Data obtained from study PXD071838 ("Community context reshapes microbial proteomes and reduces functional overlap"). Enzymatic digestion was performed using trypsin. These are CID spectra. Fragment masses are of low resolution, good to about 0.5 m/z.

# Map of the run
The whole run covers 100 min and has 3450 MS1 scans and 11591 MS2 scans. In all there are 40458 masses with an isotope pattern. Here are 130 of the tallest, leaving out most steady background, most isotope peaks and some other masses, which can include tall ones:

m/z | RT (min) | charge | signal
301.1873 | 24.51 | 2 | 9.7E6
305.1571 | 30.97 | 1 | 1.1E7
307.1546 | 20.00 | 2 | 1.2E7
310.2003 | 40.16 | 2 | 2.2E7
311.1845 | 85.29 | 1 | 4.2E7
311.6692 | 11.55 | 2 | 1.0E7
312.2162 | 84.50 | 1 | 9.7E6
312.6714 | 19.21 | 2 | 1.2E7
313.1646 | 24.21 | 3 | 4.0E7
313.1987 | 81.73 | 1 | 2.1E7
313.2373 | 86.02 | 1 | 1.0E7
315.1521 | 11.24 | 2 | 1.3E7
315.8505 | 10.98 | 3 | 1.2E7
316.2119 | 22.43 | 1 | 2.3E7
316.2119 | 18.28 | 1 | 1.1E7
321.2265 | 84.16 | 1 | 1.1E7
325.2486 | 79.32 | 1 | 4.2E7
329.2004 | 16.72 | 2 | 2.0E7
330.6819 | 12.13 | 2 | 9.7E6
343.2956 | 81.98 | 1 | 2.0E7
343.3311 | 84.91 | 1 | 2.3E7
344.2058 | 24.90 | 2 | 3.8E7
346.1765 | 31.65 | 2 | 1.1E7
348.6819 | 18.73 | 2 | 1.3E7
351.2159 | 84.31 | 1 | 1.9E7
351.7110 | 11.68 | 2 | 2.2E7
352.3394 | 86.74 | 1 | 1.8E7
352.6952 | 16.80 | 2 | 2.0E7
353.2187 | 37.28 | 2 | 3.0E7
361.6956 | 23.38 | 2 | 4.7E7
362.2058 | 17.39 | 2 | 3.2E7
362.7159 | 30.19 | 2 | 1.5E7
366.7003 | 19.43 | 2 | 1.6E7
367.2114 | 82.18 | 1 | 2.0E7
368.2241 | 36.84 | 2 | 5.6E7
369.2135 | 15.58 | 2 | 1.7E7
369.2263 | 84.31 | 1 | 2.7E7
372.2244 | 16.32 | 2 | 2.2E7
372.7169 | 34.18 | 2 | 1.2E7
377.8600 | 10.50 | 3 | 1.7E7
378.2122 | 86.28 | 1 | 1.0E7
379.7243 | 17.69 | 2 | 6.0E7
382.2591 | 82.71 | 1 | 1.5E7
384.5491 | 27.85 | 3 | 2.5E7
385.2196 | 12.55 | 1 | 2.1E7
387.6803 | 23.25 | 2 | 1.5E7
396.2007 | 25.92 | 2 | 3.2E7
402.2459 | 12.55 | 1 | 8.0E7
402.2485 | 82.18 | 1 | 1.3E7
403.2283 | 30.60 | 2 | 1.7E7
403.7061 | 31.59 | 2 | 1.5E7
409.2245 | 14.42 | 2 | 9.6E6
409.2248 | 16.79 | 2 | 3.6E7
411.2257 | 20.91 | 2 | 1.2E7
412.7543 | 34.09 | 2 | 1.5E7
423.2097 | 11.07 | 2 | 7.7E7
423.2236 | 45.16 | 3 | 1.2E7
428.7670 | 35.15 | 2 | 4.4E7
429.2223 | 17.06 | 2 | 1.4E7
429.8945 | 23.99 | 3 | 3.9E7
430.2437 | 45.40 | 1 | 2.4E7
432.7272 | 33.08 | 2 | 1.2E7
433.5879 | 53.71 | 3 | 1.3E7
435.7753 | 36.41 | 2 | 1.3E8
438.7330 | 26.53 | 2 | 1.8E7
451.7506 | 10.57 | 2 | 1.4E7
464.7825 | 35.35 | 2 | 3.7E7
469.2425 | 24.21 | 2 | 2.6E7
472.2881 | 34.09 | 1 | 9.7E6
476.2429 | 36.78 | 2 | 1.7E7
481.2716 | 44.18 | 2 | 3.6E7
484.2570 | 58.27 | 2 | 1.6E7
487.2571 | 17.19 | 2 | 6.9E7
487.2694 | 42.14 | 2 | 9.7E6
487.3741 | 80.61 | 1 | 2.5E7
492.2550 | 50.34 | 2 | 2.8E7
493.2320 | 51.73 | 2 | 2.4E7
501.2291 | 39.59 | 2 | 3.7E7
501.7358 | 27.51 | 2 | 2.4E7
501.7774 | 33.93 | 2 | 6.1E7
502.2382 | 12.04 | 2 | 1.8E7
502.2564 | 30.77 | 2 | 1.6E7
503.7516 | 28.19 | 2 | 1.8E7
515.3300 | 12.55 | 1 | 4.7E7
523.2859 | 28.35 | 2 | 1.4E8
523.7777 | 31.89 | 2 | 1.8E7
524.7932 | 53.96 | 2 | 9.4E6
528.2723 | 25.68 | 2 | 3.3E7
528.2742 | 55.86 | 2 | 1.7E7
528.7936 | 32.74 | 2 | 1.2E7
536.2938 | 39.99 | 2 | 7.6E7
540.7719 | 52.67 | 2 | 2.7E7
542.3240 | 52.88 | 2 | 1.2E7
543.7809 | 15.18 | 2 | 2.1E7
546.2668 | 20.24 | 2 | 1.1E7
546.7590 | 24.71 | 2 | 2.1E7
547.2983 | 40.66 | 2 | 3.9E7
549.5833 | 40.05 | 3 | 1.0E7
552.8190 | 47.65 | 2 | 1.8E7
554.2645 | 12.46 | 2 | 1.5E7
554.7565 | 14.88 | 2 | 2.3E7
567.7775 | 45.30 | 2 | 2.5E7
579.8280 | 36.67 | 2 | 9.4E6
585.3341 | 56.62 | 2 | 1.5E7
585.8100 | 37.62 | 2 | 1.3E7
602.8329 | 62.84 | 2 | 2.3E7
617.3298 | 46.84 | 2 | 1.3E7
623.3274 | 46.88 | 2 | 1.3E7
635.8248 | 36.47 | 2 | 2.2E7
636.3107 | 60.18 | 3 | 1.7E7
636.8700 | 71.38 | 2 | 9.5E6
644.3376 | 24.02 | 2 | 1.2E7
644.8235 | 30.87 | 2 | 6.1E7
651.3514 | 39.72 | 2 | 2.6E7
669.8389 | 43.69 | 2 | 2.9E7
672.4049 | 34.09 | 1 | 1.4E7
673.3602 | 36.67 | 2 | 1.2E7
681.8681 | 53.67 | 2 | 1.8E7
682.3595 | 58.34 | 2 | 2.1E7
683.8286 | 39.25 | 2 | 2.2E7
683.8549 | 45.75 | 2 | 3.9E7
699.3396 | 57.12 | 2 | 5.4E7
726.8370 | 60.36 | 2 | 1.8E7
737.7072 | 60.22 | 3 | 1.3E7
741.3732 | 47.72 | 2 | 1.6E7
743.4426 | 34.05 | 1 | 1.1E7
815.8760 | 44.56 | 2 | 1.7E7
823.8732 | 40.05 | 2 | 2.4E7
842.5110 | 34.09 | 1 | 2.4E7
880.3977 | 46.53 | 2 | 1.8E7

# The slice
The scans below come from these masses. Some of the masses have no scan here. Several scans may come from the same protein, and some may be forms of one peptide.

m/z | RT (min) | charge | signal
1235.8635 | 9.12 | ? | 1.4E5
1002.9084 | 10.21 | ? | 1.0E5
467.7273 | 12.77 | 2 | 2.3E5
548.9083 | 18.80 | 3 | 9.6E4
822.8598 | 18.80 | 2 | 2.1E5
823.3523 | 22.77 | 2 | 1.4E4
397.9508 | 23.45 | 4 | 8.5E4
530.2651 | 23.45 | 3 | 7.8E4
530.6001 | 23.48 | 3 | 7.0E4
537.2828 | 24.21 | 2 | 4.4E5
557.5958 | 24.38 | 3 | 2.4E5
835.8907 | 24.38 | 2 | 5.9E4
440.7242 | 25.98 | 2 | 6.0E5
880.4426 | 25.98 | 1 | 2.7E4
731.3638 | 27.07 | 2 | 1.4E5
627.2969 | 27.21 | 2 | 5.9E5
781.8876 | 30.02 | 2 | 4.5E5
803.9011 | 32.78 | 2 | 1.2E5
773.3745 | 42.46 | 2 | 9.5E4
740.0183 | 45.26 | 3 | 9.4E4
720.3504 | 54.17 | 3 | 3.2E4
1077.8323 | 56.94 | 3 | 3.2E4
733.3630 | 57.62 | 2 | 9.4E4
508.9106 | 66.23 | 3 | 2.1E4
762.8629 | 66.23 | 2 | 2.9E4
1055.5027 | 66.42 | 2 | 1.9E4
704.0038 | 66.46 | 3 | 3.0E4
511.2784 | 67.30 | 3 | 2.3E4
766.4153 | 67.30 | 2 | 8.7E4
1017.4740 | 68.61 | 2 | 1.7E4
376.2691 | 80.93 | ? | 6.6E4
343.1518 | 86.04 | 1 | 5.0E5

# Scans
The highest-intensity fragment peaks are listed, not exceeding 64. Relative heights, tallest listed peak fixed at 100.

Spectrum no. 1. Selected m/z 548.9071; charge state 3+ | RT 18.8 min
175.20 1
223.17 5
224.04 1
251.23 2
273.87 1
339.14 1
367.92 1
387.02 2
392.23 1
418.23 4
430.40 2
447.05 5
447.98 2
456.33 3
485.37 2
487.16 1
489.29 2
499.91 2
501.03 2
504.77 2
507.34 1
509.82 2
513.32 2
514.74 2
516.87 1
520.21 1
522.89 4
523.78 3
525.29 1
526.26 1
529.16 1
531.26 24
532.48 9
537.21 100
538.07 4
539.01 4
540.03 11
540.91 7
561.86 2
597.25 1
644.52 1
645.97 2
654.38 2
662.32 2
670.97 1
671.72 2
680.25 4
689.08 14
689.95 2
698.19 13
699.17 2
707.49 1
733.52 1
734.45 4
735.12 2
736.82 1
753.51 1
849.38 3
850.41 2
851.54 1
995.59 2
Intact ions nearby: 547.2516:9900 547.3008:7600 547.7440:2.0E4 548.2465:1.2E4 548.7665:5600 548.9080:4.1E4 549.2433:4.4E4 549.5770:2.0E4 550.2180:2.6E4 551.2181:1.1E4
Proposed sequence: SYSNATESASTQNER
Est. probability: 0.99
Runners-up: n/a
Protein: Multidrug resistance efflux pump (SAMN02745229_00977, A0A1M5WAN8, Butyrivibrio fibrisolvens)
Identified fragments: 223.17 -> a2, 251.23 -> b2, 418.23 -> y3, 456.33 -> b9 2+, 499.91 -> b10 2+, 561.86 -> y10 2+, 654.38 -> y12 2+, 689.08 -> y13-H2O 2+, 698.19 -> y13 2+, 734.45 -> y6

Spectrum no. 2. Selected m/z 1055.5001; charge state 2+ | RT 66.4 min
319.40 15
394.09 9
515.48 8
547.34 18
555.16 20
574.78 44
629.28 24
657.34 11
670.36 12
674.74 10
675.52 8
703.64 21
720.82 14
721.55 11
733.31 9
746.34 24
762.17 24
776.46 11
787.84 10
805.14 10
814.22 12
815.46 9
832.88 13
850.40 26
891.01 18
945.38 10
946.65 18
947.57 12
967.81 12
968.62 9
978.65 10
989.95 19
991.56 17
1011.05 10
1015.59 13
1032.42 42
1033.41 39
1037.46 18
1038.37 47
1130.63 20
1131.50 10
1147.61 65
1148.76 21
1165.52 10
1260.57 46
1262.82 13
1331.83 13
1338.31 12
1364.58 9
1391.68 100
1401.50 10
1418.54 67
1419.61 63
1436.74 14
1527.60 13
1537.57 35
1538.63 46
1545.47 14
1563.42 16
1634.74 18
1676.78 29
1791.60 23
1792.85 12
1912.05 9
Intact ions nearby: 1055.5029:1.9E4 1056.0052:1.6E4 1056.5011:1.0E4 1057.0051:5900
Proposed sequence: EYDNAVSALSDAQAQLDTAK
Est. probability: 0.99
Runners-up: n/a
Protein: Multidrug resistance efflux pump (SAMN02745229_00977, A0A1M5WAN8, Butyrivibrio fibrisolvens)
Identified fragments: 319.40 -> y3, 547.34 -> y5, 574.78 -> y11 2+, 657.34 -> y6-H2O or y13-H2O 2+, 746.34 -> y7, 762.17 -> b7-NH3, 850.40 -> b8, 945.38 -> y9 or b9-H2O, 1032.42 -> b10-H2O, 1147.61 -> y11, 1148.76 -> y11 M+1, 1165.52 -> b11, 1260.57 -> y12, 1331.83 -> y13, 1364.58 -> b13, 1418.54 -> y14, 1419.61 -> y14 M+1, 1563.42 -> b15, 1676.78 -> b16, 1791.60 -> b17

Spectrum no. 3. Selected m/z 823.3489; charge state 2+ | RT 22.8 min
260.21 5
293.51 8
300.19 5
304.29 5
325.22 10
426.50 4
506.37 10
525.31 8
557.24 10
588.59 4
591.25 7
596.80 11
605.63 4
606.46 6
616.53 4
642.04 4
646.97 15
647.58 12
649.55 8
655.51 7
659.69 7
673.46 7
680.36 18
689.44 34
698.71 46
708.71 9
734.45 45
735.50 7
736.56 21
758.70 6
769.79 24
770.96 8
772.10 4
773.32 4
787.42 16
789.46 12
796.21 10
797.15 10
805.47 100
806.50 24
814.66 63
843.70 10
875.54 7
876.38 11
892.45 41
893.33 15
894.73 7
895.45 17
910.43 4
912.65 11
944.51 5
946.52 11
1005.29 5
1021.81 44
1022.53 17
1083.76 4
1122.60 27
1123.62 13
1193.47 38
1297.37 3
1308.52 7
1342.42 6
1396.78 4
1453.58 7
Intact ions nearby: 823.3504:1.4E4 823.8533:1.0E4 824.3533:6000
Proposed sequence: SYSN(+0.98)ATESASTQNER
Est. probability: 0.85
Runners-up: n/a
Protein: Multidrug resistance efflux pump (SAMN02745229_00977, A0A1M5WAN8, Butyrivibrio fibrisolvens)
Identified fragments: 304.29 -> y2, 506.37 -> b5-H2O, 647.58 -> y5, 689.44 -> y13-H2O 2+, 698.71 -> y13 2+, 734.45 -> y6, 735.50 -> y6 M+1, 787.42 -> y7-H2O, 805.47 -> y7, 806.50 -> y7 M+1, 814.66 -> parent-H2O 2+, 875.54 -> y8-NH3, 892.45 -> y8, 893.33 -> y8 M+1, 895.45 -> b9-NH3, 912.65 -> b9, 1021.81 -> y9, 1122.60 -> y10, 1123.62 -> y10 M+1, 1193.47 -> y11, 1308.52 -> y12, 1453.58 -> b14-H2O

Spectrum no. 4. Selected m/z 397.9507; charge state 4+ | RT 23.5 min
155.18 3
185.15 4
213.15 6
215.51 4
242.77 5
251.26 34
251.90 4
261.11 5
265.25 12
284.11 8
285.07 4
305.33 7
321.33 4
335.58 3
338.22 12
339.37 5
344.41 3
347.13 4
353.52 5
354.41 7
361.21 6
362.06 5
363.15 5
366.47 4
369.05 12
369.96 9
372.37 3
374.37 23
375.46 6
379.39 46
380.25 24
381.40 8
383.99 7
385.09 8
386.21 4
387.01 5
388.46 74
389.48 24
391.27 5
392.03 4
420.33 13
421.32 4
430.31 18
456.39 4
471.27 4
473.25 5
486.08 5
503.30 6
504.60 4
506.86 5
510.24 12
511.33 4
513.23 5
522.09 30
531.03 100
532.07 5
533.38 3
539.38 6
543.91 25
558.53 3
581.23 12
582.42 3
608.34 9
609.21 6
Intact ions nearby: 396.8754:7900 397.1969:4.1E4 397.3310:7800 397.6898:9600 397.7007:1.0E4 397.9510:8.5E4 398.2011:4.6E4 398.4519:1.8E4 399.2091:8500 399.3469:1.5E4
Proposed sequence: AKDDVDKAQDELNK
Est. probability: 0.99
Runners-up: n/a
Protein: Multidrug resistance efflux pump (SAMN02745229_00977, A0A1M5WAN8, Butyrivibrio fibrisolvens)
Identified fragments: 261.11 -> y2, 265.25 -> b5 2+, 374.37 -> y3, 375.46 -> y3 M+1, 430.31 -> b4, 503.30 -> y4, 531.03 -> y9 2+, 543.91 -> b10 2+, 608.34 -> b11 2+

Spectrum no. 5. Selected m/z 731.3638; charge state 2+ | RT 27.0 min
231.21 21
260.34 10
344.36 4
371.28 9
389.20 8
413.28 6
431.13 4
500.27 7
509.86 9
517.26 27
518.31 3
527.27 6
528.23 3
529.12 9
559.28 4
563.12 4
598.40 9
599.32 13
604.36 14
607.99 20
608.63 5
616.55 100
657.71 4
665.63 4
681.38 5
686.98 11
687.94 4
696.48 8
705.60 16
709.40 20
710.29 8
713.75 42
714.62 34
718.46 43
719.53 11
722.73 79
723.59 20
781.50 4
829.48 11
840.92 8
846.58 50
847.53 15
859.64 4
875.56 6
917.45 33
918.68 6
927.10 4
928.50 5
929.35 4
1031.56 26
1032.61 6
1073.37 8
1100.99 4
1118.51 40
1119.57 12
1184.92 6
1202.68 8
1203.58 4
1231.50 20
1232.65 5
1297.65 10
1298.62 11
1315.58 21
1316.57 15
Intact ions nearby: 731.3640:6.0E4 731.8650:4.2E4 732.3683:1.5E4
Proposed sequence: TELSNAQNSQELK
Est. probability: 0.99
Runners-up: n/a
Protein: Multidrug resistance efflux pump (SAMN02745229_00977, A0A1M5WAN8, Butyrivibrio fibrisolvens)
Identified fragments: 231.21 -> b2, 260.34 -> y2, 344.36 -> b3, 371.28 -> y3-H2O, 389.20 -> y3, 413.28 -> b4-H2O, 431.13 -> b4, 500.27 -> y4-NH3, 517.26 -> y4 or a5, 527.27 -> b5-H2O, 598.40 -> b6-H2O, 599.32 -> b6-NH3, 604.36 -> y5, 616.55 -> y11 2+ or b6, 718.46 -> y6, 719.53 -> y6 M+1, 722.73 -> parent-H2O 2+, 829.48 -> y7-NH3, 846.58 -> y7, 847.53 -> y7 M+1, 917.45 -> y8, 928.50 -> b9-NH3, 929.35 -> b9-NH3 M+1, 1031.56 -> y9, 1032.61 -> y9 M+1, 1073.37 -> b10, 1118.51 -> y10, 1119.57 -> y10 M+1, 1202.68 -> b11, 1203.58 -> b11 M+1, 1231.50 -> y11, 1232.65 -> y11 M+1, 1297.65 -> b12-H2O, 1298.62 -> b12-NH3, 1315.58 -> b12, 1316.57 -> b12 M+1

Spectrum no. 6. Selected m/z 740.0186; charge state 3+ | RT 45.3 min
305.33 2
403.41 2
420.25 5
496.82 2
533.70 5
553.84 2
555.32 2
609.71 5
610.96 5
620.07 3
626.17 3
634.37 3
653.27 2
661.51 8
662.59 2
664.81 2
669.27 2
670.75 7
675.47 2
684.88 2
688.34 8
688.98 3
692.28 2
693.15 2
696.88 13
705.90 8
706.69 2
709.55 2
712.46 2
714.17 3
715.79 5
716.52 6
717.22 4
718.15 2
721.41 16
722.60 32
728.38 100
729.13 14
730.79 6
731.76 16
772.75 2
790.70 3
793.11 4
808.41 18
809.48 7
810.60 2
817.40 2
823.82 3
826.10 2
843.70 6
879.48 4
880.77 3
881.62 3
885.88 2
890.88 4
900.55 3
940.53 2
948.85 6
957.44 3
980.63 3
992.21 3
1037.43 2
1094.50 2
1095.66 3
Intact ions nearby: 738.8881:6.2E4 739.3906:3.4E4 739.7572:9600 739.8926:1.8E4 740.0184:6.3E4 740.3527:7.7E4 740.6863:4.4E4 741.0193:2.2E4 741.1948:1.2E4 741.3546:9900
Proposed sequence: QTLDDKTSAYDTASSTLDSAK
Est. probability: 0.99
Runners-up: n/a
Protein: Multidrug resistance efflux pump (SAMN02745229_00977, A0A1M5WAN8, Butyrivibrio fibrisolvens)
Identified fragments: 420.25 -> y4, 634.37 -> y6, 661.51 -> b12-H2O 2+, 696.88 -> b13-H2O 2+, 705.90 -> b13 2+, 721.41 -> y7, 808.41 -> y8, 809.48 -> y8 M+1, 879.48 -> y9, 957.44 -> b18 2+, 980.63 -> y10

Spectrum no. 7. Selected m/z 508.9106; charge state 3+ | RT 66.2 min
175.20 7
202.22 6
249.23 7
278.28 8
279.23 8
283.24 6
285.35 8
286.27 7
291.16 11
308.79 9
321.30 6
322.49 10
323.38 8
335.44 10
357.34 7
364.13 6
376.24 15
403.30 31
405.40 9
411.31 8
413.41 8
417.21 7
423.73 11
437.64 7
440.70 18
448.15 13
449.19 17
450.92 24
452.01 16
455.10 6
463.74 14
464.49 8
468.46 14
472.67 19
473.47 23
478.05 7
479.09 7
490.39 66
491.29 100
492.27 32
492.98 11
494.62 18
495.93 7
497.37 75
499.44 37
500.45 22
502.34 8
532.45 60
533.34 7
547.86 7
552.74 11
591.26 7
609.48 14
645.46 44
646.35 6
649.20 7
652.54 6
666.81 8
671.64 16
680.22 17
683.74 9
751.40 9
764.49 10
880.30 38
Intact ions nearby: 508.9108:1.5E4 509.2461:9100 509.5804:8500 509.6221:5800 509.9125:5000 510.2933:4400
Proposed sequence: SAYDTAAAELEDLR
Est. probability: 0.99
Runners-up: n/a
Protein: Multidrug resistance efflux pump (SAMN02745229_00977, A0A1M5WAN8, Butyrivibrio fibrisolvens)
Identified fragments: 175.20 -> y1, 202.22 -> y3 2+, 376.24 -> b8 2+, 403.30 -> y3, 440.70 -> b9 2+, 494.62 -> y9 2+, 497.37 -> b10 2+, 532.45 -> y4, 533.34 -> y4 M+1, 591.26 -> b6-H2O, 609.48 -> b6, 645.46 -> y5, 646.35 -> y5 M+1, 680.22 -> b7, 751.40 -> b8, 880.30 -> b9

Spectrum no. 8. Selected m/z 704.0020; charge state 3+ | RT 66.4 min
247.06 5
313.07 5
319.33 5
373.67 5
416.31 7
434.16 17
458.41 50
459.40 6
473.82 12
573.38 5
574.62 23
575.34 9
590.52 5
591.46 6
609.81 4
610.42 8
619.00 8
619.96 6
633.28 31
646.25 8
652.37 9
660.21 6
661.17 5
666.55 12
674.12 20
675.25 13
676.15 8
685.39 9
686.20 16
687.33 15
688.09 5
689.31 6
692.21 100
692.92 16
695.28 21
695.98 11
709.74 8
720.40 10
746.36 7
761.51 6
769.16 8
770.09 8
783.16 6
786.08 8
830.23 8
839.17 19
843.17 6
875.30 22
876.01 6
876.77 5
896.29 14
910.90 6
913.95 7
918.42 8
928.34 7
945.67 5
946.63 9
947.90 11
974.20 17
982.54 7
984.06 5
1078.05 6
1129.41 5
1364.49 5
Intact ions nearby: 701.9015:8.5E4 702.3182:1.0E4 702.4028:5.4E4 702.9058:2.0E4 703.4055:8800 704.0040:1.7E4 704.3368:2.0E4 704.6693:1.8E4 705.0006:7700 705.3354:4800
The same neutral mass as scan 2, at another charge and at about the same time. Recurring here: scan 2's b13, y3 and y7.
Proposed sequence: EYDNAVSALSDAQAQLDTAK
Est. probability: 0.90
Runners-up: n/a
Protein: Multidrug resistance efflux pump (SAMN02745229_00977, A0A1M5WAN8, Butyrivibrio fibrisolvens)
Identified fragments: 319.33 -> y3, 373.67 -> y7 2+, 434.16 -> y4, 574.62 -> y11 2+ or b11-H2O 2+, 609.81 -> b12-H2O 2+, 619.00 -> b12 2+, 666.55 -> y13 2+, 674.12 -> b6-H2O or b13-H2O 2+, 692.21 -> b6, 746.36 -> y7, 786.08 -> y16-H2O 2+, 839.17 -> b16 2+, 896.29 -> b17 2+, 928.34 -> y9-NH3, 1364.49 -> b13

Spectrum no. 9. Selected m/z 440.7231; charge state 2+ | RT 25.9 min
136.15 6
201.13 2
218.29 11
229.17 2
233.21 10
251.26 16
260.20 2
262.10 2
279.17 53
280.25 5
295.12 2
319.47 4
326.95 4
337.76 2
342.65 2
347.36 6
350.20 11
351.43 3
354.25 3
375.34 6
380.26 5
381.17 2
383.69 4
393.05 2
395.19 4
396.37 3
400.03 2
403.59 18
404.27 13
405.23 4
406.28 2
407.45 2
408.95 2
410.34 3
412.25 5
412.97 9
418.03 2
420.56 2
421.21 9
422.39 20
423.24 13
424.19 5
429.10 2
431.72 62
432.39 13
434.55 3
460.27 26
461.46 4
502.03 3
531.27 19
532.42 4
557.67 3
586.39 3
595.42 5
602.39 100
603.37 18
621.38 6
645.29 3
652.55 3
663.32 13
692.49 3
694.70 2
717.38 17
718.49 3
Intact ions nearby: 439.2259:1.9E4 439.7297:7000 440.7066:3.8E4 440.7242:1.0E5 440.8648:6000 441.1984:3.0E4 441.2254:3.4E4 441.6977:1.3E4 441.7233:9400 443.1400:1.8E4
Proposed sequence: YDAALEAK
Est. probability: 0.99
Runners-up: n/a
Protein: Multidrug resistance efflux pump (SAMN02745229_00977, A0A1M5WAN8, Butyrivibrio fibrisolvens)
Identified fragments: 218.29 -> y2, 251.26 -> a2, 279.17 -> b2, 347.36 -> y3, 350.20 -> b3, 421.21 -> b4, 431.72 -> parent-H2O 2+, 460.27 -> y4, 461.46 -> y4 M+1, 531.27 -> y5, 532.42 -> y5 M+1, 602.39 -> y6, 603.37 -> y6 M+1, 645.29 -> b6-H2O, 663.32 -> b6, 717.38 -> y7, 718.49 -> y7 M+1

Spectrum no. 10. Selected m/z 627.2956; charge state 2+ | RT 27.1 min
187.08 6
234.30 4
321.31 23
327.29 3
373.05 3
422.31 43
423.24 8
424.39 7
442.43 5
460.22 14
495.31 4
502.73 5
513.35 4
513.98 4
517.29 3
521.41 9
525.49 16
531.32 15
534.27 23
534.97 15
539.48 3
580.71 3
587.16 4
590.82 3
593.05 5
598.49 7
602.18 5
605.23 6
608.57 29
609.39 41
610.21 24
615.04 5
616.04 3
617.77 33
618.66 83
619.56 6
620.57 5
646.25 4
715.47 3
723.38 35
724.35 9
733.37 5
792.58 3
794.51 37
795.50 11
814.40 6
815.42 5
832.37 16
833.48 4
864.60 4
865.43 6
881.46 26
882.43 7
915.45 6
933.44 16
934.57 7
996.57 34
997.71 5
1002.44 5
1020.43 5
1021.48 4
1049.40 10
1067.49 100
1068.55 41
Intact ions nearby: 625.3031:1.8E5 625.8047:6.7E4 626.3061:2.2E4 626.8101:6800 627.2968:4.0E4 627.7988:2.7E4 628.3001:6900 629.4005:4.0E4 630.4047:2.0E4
Proposed sequence: SVADSADSVTSSK
Est. probability: 0.99
Runners-up: n/a
Protein: Multidrug resistance efflux pump (SAMN02745229_00977, A0A1M5WAN8, Butyrivibrio fibrisolvens)
Identified fragments: 187.08 -> b2, 234.30 -> y2, 321.31 -> y3, 422.31 -> y4, 423.24 -> y4 M+1, 442.43 -> b5-H2O, 460.22 -> b5, 513.35 -> b6-H2O, 521.41 -> y5, 525.49 -> y11-H2O 2+, 531.32 -> b6, 534.27 -> y11 2+, 608.57 -> y6, 618.66 -> parent-H2O 2+, 646.25 -> b7, 715.47 -> b8-H2O, 723.38 -> y7, 724.35 -> y7 M+1, 733.37 -> b8, 794.51 -> y8, 795.50 -> y8 M+1, 814.40 -> b9-H2O, 832.37 -> b9, 833.48 -> b9 M+1, 881.46 -> y9, 882.43 -> y9 M+1, 915.45 -> b10-H2O, 933.44 -> b10, 934.57 -> b10 M+1, 996.57 -> y10, 997.71 -> y10 M+1, 1002.44 -> b11-H2O, 1020.43 -> b11, 1049.40 -> y11-H2O, 1067.49 -> y11, 1068.55 -> y11 M+1

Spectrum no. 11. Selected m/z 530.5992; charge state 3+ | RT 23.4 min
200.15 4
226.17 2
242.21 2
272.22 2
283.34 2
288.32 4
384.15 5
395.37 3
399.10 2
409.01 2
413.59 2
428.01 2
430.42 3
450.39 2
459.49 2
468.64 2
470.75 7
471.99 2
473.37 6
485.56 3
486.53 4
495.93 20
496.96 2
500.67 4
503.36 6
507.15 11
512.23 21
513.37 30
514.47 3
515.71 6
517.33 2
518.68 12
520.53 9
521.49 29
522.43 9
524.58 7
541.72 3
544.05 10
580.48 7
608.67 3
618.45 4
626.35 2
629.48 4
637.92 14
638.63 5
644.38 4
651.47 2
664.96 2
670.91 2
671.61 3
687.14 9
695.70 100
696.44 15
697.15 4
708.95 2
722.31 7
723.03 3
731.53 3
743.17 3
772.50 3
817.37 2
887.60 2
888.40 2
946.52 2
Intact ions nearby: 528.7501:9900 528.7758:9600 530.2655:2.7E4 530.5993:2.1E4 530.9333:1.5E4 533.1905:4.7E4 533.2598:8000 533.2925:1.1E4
Proposed sequence: AKDDVDKAQDELNK at M+1
Est. probability: 0.99
Runners-up: n/a
Protein: Multidrug resistance efflux pump (SAMN02745229_00977, A0A1M5WAN8, Butyrivibrio fibrisolvens)
Identified fragments: 200.15 -> b2, 473.37 -> y8 2+, 503.36 -> y4, 512.23 -> b5-NH3, 544.05 -> b10 2+, 580.48 -> y10 2+, 618.45 -> y5, 637.92 -> y11 2+, 644.38 -> b6, 664.96 -> b12 2+, 695.70 -> y12 2+, 772.50 -> b7, 817.37 -> y7

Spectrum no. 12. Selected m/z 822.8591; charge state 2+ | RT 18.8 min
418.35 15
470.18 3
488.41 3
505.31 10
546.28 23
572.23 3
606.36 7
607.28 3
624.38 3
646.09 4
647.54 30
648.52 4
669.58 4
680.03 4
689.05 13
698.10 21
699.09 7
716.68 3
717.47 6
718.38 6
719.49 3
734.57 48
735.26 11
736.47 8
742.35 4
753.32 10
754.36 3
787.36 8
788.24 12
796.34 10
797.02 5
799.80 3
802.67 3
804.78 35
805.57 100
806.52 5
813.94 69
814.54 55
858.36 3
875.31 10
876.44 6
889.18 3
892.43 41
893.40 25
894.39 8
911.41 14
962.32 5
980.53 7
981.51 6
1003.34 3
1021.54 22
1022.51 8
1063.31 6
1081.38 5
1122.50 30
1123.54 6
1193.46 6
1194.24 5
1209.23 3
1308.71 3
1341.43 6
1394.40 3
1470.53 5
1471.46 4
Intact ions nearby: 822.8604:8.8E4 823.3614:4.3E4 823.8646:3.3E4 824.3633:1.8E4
The same neutral mass as scan 1, in a different charge state and at about the same time. The peaks in common include that scan's y3, y6 and y13 2+.
Proposed sequence: SYSNATESASTQNER
Est. probability: 0.99
Runners-up: n/a
Protein: Multidrug resistance efflux pump (SAMN02745229_00977, A0A1M5WAN8, Butyrivibrio fibrisolvens)
Identified fragments: 418.35 -> y3, 505.31 -> b5-H2O, 546.28 -> y4, 606.36 -> b6-H2O, 624.38 -> b6, 647.54 -> y5, 648.52 -> y5 M+1, 689.05 -> y13-H2O 2+, 698.10 -> y13 2+, 717.47 -> y6-NH3, 734.57 -> y6, 735.26 -> b7-H2O, 753.32 -> b7, 754.36 -> b7 M+1, 787.36 -> y7-H2O, 805.57 -> y7, 806.52 -> y7 M+1, 813.94 -> parent-H2O 2+, 892.43 -> y8, 911.41 -> b9, 980.53 -> b10-H2O, 1021.54 -> y9, 1022.51 -> y9 M+1, 1122.50 -> y10, 1123.54 -> y10 M+1, 1470.53 -> b14, 1471.46 -> b14 M+1

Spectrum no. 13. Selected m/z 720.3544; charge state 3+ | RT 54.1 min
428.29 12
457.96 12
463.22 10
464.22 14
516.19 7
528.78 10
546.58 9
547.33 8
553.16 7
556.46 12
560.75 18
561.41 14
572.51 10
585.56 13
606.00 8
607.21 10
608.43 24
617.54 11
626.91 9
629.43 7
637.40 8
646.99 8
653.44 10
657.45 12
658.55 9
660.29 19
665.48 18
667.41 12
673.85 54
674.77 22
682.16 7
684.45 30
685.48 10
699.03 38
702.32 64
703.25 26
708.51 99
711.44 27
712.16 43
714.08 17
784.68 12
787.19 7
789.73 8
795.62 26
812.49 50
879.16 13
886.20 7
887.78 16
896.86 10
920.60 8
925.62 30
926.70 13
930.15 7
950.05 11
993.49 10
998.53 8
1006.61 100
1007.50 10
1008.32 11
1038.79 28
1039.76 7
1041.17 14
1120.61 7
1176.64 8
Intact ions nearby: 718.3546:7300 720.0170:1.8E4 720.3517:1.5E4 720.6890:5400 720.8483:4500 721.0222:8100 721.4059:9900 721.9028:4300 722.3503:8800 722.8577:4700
Proposed sequence: QGDTYKGGELALLQDDSGYK at M+1
Est. probability: 0.75
Runners-up: n/a
Protein: Multidrug resistance efflux pump (SAMN02745229_00977, A0A1M5WAN8, Butyrivibrio fibrisolvens), if the peptide is right
Identified fragments: 547.33 -> b5-H2O, 617.54 -> b12 2+, 667.41 -> y6-NH3 or y12-H2O 2+, 673.85 -> b13 2+, 684.45 -> y6, 685.48 -> y6 M+1, 795.62 -> b15 2+, 812.49 -> y7, 879.16 -> y16 2+, 887.78 -> b17-H2O 2+, 896.86 -> b17 2+, 925.62 -> y8, 926.70 -> y8 M+1, 1006.61 -> b19 2+, 1038.79 -> y9, 1039.76 -> y9 M+1, 1120.61 -> b11

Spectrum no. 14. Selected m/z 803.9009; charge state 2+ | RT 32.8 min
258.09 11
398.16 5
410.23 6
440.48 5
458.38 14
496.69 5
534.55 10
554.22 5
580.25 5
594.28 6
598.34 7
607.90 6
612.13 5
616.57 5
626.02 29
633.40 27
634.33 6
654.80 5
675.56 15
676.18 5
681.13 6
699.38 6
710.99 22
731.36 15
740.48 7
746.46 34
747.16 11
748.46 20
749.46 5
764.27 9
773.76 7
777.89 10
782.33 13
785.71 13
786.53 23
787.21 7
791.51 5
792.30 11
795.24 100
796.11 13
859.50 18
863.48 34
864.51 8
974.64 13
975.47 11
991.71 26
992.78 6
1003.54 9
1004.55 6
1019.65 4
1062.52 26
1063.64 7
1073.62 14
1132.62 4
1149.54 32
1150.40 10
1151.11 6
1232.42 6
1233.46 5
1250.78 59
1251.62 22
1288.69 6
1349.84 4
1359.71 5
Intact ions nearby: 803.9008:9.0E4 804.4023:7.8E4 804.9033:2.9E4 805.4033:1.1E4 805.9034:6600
Proposed sequence: DAAVTSAKDDVTNATK
Est. probability: 0.99
Runners-up: n/a
Protein: Multidrug resistance efflux pump (SAMN02745229_00977, A0A1M5WAN8, Butyrivibrio fibrisolvens)
Identified fragments: 258.09 -> b3, 440.48 -> b5-H2O, 458.38 -> b5, 534.55 -> y5, 598.34 -> b7-H2O, 626.02 -> y12 2+, 633.40 -> y6, 634.33 -> y6 M+1, 675.56 -> y13 2+, 710.99 -> y14 2+, 746.46 -> y15 2+, 748.46 -> y7, 749.46 -> y7 M+1, 795.24 -> parent-H2O 2+, 859.50 -> b9, 863.48 -> y8, 864.51 -> y8 M+1, 974.64 -> b10 or y9-NH3, 991.71 -> y9, 992.78 -> y9 M+1, 1062.52 -> y10, 1063.64 -> y10 M+1, 1073.62 -> b11, 1132.62 -> y11-NH3, 1149.54 -> y11, 1150.40 -> y11 M+1, 1250.78 -> y12, 1251.62 -> y12 M+1, 1288.69 -> b13, 1349.84 -> y13, 1359.71 -> b14

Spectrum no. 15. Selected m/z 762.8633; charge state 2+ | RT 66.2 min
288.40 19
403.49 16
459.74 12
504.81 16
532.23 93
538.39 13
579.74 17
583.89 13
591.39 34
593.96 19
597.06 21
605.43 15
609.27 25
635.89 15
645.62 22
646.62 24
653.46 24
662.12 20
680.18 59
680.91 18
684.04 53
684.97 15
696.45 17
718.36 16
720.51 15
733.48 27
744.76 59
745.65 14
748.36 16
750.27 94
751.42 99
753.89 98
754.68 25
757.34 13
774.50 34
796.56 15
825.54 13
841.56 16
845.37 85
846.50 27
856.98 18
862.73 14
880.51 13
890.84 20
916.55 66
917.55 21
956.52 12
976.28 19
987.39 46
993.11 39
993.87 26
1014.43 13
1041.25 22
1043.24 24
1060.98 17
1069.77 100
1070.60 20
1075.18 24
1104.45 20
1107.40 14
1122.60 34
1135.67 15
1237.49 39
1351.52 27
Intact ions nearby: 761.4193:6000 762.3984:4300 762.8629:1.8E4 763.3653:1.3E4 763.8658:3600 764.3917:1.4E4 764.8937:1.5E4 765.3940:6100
The same neutral mass as scan 7, in a different charge state and at about the same time. Recurring here: scan 7's b6, b7, b8, b9 and y4.
Proposed sequence: SAYDTAAAELEDLR
Est. probability: 0.99
Runners-up: n/a
Protein: Multidrug resistance efflux pump (SAMN02745229_00977, A0A1M5WAN8, Butyrivibrio fibrisolvens)
Identified fragments: 288.40 -> y2, 532.23 -> y4, 538.39 -> b5, 609.27 -> b6, 680.18 -> b7, 684.04 -> y12 2+, 751.42 -> b8, 753.89 -> parent-H2O 2+, 757.34 -> y6-NH3, 774.50 -> y6, 845.37 -> y7, 846.50 -> y7 M+1, 880.51 -> b9, 916.55 -> y8, 917.55 -> y8 M+1, 987.39 -> y9, 1104.45 -> b11-H2O, 1122.60 -> b11, 1237.49 -> b12

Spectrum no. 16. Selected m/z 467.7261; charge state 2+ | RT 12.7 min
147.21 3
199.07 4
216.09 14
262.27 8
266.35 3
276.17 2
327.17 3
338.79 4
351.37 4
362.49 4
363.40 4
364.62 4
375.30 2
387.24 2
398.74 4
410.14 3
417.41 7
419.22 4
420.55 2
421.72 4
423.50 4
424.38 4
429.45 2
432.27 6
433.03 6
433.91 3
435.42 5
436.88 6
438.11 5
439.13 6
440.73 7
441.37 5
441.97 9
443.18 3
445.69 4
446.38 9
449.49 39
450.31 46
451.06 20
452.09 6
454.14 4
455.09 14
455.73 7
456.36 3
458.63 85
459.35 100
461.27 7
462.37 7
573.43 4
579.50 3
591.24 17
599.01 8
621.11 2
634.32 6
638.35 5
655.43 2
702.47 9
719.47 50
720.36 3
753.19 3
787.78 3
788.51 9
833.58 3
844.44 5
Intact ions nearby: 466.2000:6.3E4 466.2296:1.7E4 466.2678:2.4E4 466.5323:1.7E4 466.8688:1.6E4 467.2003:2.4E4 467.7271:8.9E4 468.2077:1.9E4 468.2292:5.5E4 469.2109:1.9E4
Proposed sequence: TNQESLDK
Est. probability: 0.95
Runners-up: n/a
Protein: Multidrug resistance efflux pump (SAMN02745229_00977, A0A1M5WAN8, Butyrivibrio fibrisolvens)
Identified fragments: 147.21 -> y1, 216.09 -> b2, 262.27 -> y2, 327.17 -> b3-NH3, 375.30 -> y3, 455.09 -> b4-H2O, 456.36 -> b4-NH3, 458.63 -> parent-H2O 2+, 462.37 -> y4, 573.43 -> y5-H2O, 591.24 -> y5, 655.43 -> b6-H2O, 702.47 -> y6-NH3, 719.47 -> y6, 720.36 -> y6 M+1, 788.51 -> b7, 833.58 -> y7

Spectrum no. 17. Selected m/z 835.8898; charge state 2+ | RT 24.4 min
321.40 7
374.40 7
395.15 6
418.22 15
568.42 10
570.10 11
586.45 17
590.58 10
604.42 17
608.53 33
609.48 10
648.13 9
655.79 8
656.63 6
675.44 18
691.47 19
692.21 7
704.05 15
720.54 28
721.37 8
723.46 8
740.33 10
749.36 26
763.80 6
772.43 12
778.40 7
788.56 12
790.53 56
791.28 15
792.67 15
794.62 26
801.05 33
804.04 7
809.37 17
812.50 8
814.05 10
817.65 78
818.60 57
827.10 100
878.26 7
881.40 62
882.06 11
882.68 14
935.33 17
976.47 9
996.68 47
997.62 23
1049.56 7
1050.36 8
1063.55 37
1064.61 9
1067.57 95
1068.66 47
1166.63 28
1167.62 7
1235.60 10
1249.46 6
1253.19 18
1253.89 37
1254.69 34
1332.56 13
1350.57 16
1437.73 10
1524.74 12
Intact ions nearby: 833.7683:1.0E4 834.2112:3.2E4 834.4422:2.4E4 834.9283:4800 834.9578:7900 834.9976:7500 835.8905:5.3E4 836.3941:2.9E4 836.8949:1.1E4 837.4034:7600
Compared with scan 10, this peptide measures about 417.19 Da heavier. Shared peaks include scan 10's y3, y6, y7, y8, y9, y10 and y11. Moved by the same mass: that scan's b2 to 604.42 (b6 here), b7 to 1063.55 (b11 here), b9 to 1249.46 (b13 here), b10 to 1350.57 (b14 here), b11 to 1437.73 (b15 here).
Proposed sequence: SSDKSVADSADSVTSSK
Est. probability: 0.99
Runners-up: n/a
Protein: Multidrug resistance efflux pump (SAMN02745229_00977, A0A1M5WAN8, Butyrivibrio fibrisolvens)
Identified fragments: 321.40 -> y3, 418.22 -> b4, 586.45 -> b6-H2O, 604.42 -> b6, 608.53 -> y6, 609.48 -> y6 M+1, 675.44 -> b7, 691.47 -> y14 2+, 723.46 -> y7, 772.43 -> b8-H2O, 790.53 -> b8, 792.67 -> y16 2+, 794.62 -> y8, 827.10 -> parent-H2O 2+, 881.40 -> y9, 996.68 -> y10, 997.62 -> y10 M+1, 1049.56 -> y11-H2O, 1063.55 -> b11, 1064.61 -> b11 M+1, 1067.57 -> y11, 1068.66 -> y11 M+1, 1166.63 -> y12, 1167.62 -> y12 M+1, 1235.60 -> y13-H2O, 1249.46 -> b13, 1253.89 -> y13, 1254.69 -> y13 M+1, 1332.56 -> b14-H2O, 1350.57 -> b14, 1437.73 -> b15, 1524.74 -> b16

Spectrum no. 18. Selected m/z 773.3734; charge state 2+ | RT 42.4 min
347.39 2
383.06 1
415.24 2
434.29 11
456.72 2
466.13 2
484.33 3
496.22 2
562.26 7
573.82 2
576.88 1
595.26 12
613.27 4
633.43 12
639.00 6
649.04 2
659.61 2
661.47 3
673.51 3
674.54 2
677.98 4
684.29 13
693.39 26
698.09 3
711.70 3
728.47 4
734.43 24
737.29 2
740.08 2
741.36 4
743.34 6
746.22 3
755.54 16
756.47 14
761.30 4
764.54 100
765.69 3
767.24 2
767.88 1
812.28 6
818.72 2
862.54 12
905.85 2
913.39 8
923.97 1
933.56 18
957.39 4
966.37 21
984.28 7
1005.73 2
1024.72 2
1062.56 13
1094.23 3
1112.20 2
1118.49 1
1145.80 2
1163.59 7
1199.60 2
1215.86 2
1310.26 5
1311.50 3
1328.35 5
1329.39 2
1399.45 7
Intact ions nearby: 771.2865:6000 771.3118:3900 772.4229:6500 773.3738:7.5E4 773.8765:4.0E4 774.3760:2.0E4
Proposed sequence: (-17.03)-QSALTEAQTAQSEAK
Est. probability: 0.99
Runners-up: n/a
Protein: Multidrug resistance efflux pump (SAMN02745229_00977, A0A1M5WAN8, Butyrivibrio fibrisolvens)
Identified fragments: 434.29 -> y4, 484.33 -> b5, 562.26 -> y5, 595.26 -> b6-H2O, 613.27 -> b6, 633.43 -> y6, 639.00 -> y12 2+, 684.29 -> b7, 734.43 -> y7, 764.54 -> parent-H2O 2+, 812.28 -> b8, 862.54 -> y8, 913.39 -> b9, 933.56 -> y9, 966.37 -> b10-H2O, 984.28 -> b10, 1062.56 -> y10, 1163.59 -> y11, 1199.60 -> b12, 1399.45 -> b14

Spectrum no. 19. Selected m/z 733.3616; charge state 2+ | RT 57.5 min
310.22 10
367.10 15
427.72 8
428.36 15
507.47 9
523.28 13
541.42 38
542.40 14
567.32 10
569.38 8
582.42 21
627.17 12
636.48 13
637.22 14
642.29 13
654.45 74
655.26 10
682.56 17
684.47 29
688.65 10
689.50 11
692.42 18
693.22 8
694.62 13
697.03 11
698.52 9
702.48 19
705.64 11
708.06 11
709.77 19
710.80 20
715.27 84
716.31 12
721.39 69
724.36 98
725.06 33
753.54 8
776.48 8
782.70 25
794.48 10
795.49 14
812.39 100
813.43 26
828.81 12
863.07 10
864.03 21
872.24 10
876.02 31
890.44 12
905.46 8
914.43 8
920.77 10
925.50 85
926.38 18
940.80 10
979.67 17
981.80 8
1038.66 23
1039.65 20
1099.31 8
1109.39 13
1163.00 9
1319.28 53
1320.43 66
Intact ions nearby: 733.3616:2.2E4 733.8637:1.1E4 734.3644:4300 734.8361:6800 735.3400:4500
Proposed sequence: GGELALLQDDSGYK
Est. probability: 0.99
Runners-up: n/a
Protein: Multidrug resistance efflux pump (SAMN02745229_00977, A0A1M5WAN8, Butyrivibrio fibrisolvens)
Identified fragments: 310.22 -> y2, 367.10 -> y3, 428.36 -> b5, 523.28 -> b6-H2O, 541.42 -> b6, 542.40 -> b6 M+1, 569.38 -> y5, 636.48 -> b7-H2O, 654.45 -> b7, 655.26 -> b7 M+1, 684.47 -> y6, 724.36 -> parent-H2O 2+, 782.70 -> b8, 794.48 -> y7-H2O, 795.49 -> y7-NH3, 812.39 -> y7, 813.43 -> y7 M+1, 925.50 -> y8, 926.38 -> y8 M+1, 1038.66 -> y9

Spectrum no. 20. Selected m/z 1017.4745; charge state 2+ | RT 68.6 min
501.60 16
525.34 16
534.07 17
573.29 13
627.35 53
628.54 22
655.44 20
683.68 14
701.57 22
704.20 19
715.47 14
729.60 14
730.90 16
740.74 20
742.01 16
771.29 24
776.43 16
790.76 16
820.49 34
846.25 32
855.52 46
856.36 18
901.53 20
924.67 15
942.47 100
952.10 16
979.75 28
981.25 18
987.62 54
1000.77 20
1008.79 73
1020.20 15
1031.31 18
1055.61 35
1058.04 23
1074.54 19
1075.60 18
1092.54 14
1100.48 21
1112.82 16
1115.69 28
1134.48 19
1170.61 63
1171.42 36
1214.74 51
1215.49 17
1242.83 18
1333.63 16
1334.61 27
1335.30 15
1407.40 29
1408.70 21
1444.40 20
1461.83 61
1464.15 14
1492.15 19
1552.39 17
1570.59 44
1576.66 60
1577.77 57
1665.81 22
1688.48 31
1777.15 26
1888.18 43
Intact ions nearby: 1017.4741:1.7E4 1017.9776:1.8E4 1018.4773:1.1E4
Proposed sequence: VSATVDQYDISDIYEGMK
Est. probability: 0.99
Runners-up: n/a
Protein: Multidrug resistance efflux pump (SAMN02745229_00977, A0A1M5WAN8, Butyrivibrio fibrisolvens)
Identified fragments: 573.29 -> b6, 627.35 -> y5, 628.54 -> y5 M+1, 701.57 -> b7, 855.52 -> y7, 856.36 -> y7 M+1, 924.67 -> y16 2+, 942.47 -> y8, 979.75 -> b9, 1008.79 -> parent-H2O 2+, 1055.61 -> y9, 1074.54 -> b10-H2O, 1092.54 -> b10, 1170.61 -> y10, 1171.42 -> y10 M+1, 1333.63 -> y11, 1461.83 -> y12, 1570.59 -> b14, 1576.66 -> y13, 1577.77 -> y13 M+1

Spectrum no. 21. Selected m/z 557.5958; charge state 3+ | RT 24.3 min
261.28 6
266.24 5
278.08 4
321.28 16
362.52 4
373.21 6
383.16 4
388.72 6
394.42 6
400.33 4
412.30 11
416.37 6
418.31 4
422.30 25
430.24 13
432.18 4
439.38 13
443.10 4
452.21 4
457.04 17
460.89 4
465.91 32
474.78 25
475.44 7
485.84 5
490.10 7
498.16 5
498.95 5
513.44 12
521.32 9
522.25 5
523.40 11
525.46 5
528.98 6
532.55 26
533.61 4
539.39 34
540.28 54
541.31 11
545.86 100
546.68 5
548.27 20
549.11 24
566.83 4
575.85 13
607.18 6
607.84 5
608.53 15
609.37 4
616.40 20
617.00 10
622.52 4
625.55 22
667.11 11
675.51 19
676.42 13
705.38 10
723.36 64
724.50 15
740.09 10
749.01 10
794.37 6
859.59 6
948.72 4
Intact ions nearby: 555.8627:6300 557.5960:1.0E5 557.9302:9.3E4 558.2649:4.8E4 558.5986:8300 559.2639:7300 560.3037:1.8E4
The same neutral mass as scan 17, in a different charge state and at about the same time. Shared peaks include scan 17's b4, b7, y3, y6, y7 and y8.
Proposed sequence: SSDKSVADSADSVTSSK
Est. probability: 0.99
Runners-up: n/a
Protein: Multidrug resistance efflux pump (SAMN02745229_00977, A0A1M5WAN8, Butyrivibrio fibrisolvens)
Identified fragments: 321.28 -> y3, 400.33 -> b4-H2O, 418.31 -> b4, 422.30 -> y4, 430.24 -> b9-H2O 2+, 439.38 -> b9 2+, 465.91 -> b10-H2O 2+, 474.78 -> b10 2+, 498.95 -> y10 2+, 521.32 -> y5, 532.55 -> b11 2+, 575.85 -> b12 2+, 608.53 -> y6, 609.37 -> y6 M+1, 616.40 -> b13-H2O 2+, 625.55 -> b13 2+, 667.11 -> b14-H2O 2+, 675.51 -> b7, 705.38 -> y7-H2O, 723.36 -> y7, 724.50 -> y7 M+1, 740.09 -> y15-H2O 2+, 749.01 -> y15 2+, 794.37 -> y8

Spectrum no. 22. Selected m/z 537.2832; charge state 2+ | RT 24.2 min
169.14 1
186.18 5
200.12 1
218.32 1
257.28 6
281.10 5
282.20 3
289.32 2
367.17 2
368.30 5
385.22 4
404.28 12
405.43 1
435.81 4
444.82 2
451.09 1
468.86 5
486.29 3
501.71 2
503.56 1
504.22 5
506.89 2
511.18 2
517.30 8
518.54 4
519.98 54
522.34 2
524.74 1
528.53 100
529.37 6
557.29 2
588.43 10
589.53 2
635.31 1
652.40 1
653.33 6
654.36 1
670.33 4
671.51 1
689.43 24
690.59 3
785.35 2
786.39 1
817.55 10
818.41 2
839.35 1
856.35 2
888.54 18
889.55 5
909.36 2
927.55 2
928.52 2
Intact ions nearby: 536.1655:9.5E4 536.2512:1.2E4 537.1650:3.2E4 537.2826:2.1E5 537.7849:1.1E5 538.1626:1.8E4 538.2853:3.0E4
Proposed sequence: ANAQTAIDAAK
Est. probability: 0.99
Runners-up: n/a
Protein: Multidrug resistance efflux pump (SAMN02745229_00977, A0A1M5WAN8, Butyrivibrio fibrisolvens)
Identified fragments: 186.18 -> b2, 257.28 -> b3, 289.32 -> y3, 368.30 -> b4-NH3, 385.22 -> b4, 404.28 -> y4, 405.43 -> y4 M+1, 435.81 -> y9-H2O 2+, 486.29 -> b5, 517.30 -> y5, 528.53 -> parent-H2O 2+, 557.29 -> b6, 588.43 -> y6, 589.53 -> y6 M+1, 653.33 -> b7-NH3, 654.36 -> b7-NH3 M+1, 670.33 -> b7, 689.43 -> y7, 690.59 -> y7 M+1, 817.55 -> y8, 818.41 -> y8 M+1, 888.54 -> y9, 889.55 -> y9 M+1, 927.55 -> b10

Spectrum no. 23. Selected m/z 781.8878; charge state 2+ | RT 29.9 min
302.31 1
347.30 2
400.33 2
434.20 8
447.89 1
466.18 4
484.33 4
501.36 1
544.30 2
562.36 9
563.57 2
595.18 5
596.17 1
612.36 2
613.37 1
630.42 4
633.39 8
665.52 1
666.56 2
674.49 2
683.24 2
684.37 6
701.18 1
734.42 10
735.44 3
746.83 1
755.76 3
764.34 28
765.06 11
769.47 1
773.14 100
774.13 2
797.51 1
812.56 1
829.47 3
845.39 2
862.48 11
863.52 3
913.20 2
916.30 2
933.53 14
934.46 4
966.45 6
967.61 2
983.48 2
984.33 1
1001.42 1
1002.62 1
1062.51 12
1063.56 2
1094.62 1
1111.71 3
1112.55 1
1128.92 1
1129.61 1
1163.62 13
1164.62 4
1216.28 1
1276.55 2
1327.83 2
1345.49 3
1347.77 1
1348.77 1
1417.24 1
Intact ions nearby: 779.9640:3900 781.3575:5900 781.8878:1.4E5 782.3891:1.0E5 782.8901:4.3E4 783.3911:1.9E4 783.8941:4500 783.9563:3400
Against scan 18, the neutral mass is about 17.03 Da heavier. The peaks in common include scan 18's y4, y5, y6, y7, y8, y9, y10 and y11. Shifted by that mass: that scan's b6 to 630.42, b8 to 829.47.
Proposed sequence: QSALTEAQTAQSEAK
Est. probability: 0.99
Runners-up: n/a
Protein: Multidrug resistance efflux pump (SAMN02745229_00977, A0A1M5WAN8, Butyrivibrio fibrisolvens)
Identified fragments: 347.30 -> y3, 400.33 -> b4, 434.20 -> y4, 484.33 -> b5-NH3, 544.30 -> y5-H2O, 562.36 -> y5, 630.42 -> b6, 633.39 -> y6, 674.49 -> y13 2+, 684.37 -> b7-NH3, 734.42 -> y7, 735.44 -> y7 M+1, 773.14 -> parent-H2O 2+, 829.47 -> b8, 845.39 -> y8-NH3, 862.48 -> y8, 863.52 -> y8 M+1, 933.53 -> y9, 934.46 -> y9 M+1, 983.48 -> b10-H2O, 984.33 -> b10-H2O M+1, 1062.51 -> y10, 1063.56 -> y10 M+1, 1111.71 -> b11-H2O, 1129.61 -> b11, 1163.62 -> y11, 1164.62 -> y11 M+1, 1276.55 -> y12

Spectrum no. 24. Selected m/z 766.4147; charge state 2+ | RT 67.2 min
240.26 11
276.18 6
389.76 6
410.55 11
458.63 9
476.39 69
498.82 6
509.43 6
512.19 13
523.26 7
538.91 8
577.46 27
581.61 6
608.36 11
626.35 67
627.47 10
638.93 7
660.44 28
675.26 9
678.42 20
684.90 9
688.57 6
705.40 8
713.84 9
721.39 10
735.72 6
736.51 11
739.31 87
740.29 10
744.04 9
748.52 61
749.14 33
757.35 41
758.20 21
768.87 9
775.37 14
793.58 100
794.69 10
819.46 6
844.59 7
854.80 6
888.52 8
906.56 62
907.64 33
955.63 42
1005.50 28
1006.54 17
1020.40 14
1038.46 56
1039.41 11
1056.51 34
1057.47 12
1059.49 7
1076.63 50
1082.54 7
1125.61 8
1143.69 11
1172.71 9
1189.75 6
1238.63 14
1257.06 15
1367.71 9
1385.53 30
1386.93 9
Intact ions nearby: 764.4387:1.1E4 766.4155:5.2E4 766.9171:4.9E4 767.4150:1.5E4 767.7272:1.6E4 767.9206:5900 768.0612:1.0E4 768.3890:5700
Proposed sequence: AGDVIAVLDTTSLEK
Est. probability: 0.99
Runners-up: n/a
Protein: Multidrug resistance efflux pump (SAMN02745229_00977, A0A1M5WAN8, Butyrivibrio fibrisolvens)
Identified fragments: 276.18 -> y2, 476.39 -> y4, 509.43 -> b6-H2O, 538.91 -> y10 2+, 577.46 -> y5, 608.36 -> b7-H2O, 626.35 -> b7, 627.47 -> b7 M+1, 660.44 -> y6-H2O, 678.42 -> y6, 721.39 -> b8-H2O, 739.31 -> b8, 740.29 -> b8 M+1, 757.35 -> parent-H2O 2+, 775.37 -> y7-H2O, 793.58 -> y7, 794.69 -> y7 M+1, 888.52 -> y8-H2O, 906.56 -> y8, 907.64 -> y8 M+1, 955.63 -> b10, 1005.50 -> y9, 1006.54 -> y9 M+1, 1056.51 -> b11, 1057.47 -> b11 M+1, 1059.49 -> y10-NH3, 1076.63 -> y10, 1125.61 -> b12-H2O, 1143.69 -> b12, 1172.71 -> y11-NH3, 1189.75 -> y11, 1238.63 -> b13-H2O, 1367.71 -> b14-H2O, 1385.53 -> b14

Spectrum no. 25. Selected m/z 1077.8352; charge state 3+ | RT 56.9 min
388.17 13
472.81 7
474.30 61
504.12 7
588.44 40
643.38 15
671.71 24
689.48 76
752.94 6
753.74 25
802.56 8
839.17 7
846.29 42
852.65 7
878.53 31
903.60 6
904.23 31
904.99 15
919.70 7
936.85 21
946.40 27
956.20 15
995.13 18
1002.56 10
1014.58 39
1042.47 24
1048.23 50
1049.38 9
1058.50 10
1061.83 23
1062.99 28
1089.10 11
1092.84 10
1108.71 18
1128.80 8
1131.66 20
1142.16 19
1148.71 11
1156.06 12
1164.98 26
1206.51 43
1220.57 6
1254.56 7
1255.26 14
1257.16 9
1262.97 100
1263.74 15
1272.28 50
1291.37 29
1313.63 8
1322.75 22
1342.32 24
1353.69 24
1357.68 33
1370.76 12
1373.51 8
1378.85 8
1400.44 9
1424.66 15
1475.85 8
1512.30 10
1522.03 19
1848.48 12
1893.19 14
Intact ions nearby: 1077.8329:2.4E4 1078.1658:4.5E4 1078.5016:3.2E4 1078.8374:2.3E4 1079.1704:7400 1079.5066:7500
Proposed sequence: ATTASSSTNESAGTSASTDYPIEVTITNPSDR
Est. probability: 0.99
Runners-up: n/a
Protein: Multidrug resistance efflux pump (SAMN02745229_00977, A0A1M5WAN8, Butyrivibrio fibrisolvens)
Identified fragments: 474.30 -> y4, 588.44 -> y5, 671.71 -> y12 2+, 689.48 -> y6, 752.94 -> y13 2+, 802.56 -> y7, 903.60 -> y8, 904.23 -> y16 2+, 1002.56 -> y9, 1062.99 -> y20 2+, 1089.10 -> y21-H2O 2+, 1108.71 -> b12, 1131.66 -> y10, 1156.06 -> b24-H2O 2+, 1164.98 -> b24 2+, 1206.51 -> y23 2+ or b25-H2O 2+, 1262.97 -> y24 2+, 1272.28 -> b26 2+, 1322.75 -> b27 2+, 1353.69 -> b15, 1370.76 -> b28-H2O 2+, 1424.66 -> b16

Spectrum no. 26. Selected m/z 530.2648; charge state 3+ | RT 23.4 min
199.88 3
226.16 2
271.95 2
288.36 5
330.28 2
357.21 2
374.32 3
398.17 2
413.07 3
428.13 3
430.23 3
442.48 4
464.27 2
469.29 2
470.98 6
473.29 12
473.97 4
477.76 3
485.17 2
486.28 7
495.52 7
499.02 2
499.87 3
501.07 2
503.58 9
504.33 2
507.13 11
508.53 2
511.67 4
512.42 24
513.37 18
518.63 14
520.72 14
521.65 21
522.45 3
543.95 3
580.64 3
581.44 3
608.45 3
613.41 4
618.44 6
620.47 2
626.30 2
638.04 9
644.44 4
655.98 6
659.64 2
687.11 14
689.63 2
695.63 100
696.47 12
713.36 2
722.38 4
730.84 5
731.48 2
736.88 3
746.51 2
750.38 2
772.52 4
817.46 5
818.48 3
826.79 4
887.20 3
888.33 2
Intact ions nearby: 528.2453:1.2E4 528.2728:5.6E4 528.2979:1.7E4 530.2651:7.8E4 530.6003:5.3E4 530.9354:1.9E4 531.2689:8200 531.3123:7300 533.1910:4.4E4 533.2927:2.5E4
Same neutral mass as scan 4, in a different charge state and at about the same time. Shared peaks include that scan's b4, y3 and y4.
Proposed sequence: AKDDVDKAQDELNK
Est. probability: 0.99
Runners-up: n/a
Protein: Multidrug resistance efflux pump (SAMN02745229_00977, A0A1M5WAN8, Butyrivibrio fibrisolvens)
Identified fragments: 374.32 -> y3, 430.23 -> b4, 473.29 -> y8 2+, 503.58 -> y4, 512.42 -> b5-NH3, 618.44 -> y5, 638.04 -> y11 2+, 644.44 -> b6, 695.63 -> y12 2+, 746.51 -> y6, 772.52 -> b7, 817.46 -> y7, 818.48 -> y7 M+1

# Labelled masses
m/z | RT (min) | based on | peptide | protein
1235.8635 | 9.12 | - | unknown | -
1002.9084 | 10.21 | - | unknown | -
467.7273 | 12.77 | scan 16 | TNQESLDK | Multidrug resistance efflux pump (A0A1M5WAN8)
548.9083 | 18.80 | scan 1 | SYSNATESASTQNER | Multidrug resistance efflux pump (A0A1M5WAN8)
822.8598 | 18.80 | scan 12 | SYSNATESASTQNER | Multidrug resistance efflux pump (A0A1M5WAN8)
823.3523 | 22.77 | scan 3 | SYSN(+0.98)ATESASTQNER | Multidrug resistance efflux pump (A0A1M5WAN8)
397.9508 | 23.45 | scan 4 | AKDDVDKAQDELNK | Multidrug resistance efflux pump (A0A1M5WAN8)
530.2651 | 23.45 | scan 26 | AKDDVDKAQDELNK | Multidrug resistance efflux pump (A0A1M5WAN8)
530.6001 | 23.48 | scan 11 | AKDDVDKAQDELNK at M+1 | Multidrug resistance efflux pump (A0A1M5WAN8)
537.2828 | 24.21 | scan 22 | ANAQTAIDAAK | Multidrug resistance efflux pump (A0A1M5WAN8)
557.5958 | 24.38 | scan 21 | SSDKSVADSADSVTSSK | Multidrug resistance efflux pump (A0A1M5WAN8)
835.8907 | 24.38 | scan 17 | SSDKSVADSADSVTSSK | Multidrug resistance efflux pump (A0A1M5WAN8)
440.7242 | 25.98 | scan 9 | YDAALEAK | Multidrug resistance efflux pump (A0A1M5WAN8)
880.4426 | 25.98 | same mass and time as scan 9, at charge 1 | YDAALEAK | Multidrug resistance efflux pump (A0A1M5WAN8)
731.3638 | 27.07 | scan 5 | TELSNAQNSQELK | Multidrug resistance efflux pump (A0A1M5WAN8)
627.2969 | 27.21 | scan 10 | SVADSADSVTSSK | Multidrug resistance efflux pump (A0A1M5WAN8)
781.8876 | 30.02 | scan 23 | QSALTEAQTAQSEAK | Multidrug resistance efflux pump (A0A1M5WAN8)
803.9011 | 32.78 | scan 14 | DAAVTSAKDDVTNATK | Multidrug resistance efflux pump (A0A1M5WAN8)
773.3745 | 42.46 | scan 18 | (-17.03)-QSALTEAQTAQSEAK | Multidrug resistance efflux pump (A0A1M5WAN8)
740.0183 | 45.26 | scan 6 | QTLDDKTSAYDTASSTLDSAK | Multidrug resistance efflux pump (A0A1M5WAN8)
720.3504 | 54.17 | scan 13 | QGDTYKGGELALLQDDSGYK at M+1 (uncertain) | Multidrug resistance efflux pump (A0A1M5WAN8), if the peptide is right
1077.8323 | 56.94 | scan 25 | ATTASSSTNESAGTSASTDYPIEVTITNPSDR | Multidrug resistance efflux pump (A0A1M5WAN8)
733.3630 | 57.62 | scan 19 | GGELALLQDDSGYK | Multidrug resistance efflux pump (A0A1M5WAN8)
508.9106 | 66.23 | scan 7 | SAYDTAAAELEDLR | Multidrug resistance efflux pump (A0A1M5WAN8)
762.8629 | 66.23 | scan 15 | SAYDTAAAELEDLR | Multidrug resistance efflux pump (A0A1M5WAN8)
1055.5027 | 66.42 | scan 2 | EYDNAVSALSDAQAQLDTAK | Multidrug resistance efflux pump (A0A1M5WAN8)
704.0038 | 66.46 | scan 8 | EYDNAVSALSDAQAQLDTAK | Multidrug resistance efflux pump (A0A1M5WAN8)
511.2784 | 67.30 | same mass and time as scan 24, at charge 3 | AGDVIAVLDTTSLEK | Multidrug resistance efflux pump (A0A1M5WAN8)
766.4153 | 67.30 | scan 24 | AGDVIAVLDTTSLEK | Multidrug resistance efflux pump (A0A1M5WAN8)
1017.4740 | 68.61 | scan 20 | VSATVDQYDISDIYEGMK | Multidrug resistance efflux pump (A0A1M5WAN8)
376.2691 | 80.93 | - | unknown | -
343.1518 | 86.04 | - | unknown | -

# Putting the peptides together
- Scans 1, 2, 3, 4, 5, 6, 7, 8, 9, 10, 11, 12, 14, 15, 16, 17, 18, 19, 20, 21, 22, 23, 24, 25 and 26: 17 peptides of Multidrug resistance efflux pump (SAMN02745229_00977, A0A1M5WAN8, Butyrivibrio fibrisolvens). These scans cover residues 220-234, 260-288, 311-326, 341-371, 400-413, 448-481, 487-494, 519-533, 552-559, 570-586, 633-664 and 690-721 of its 823 residues. Scan 13 may belong here too.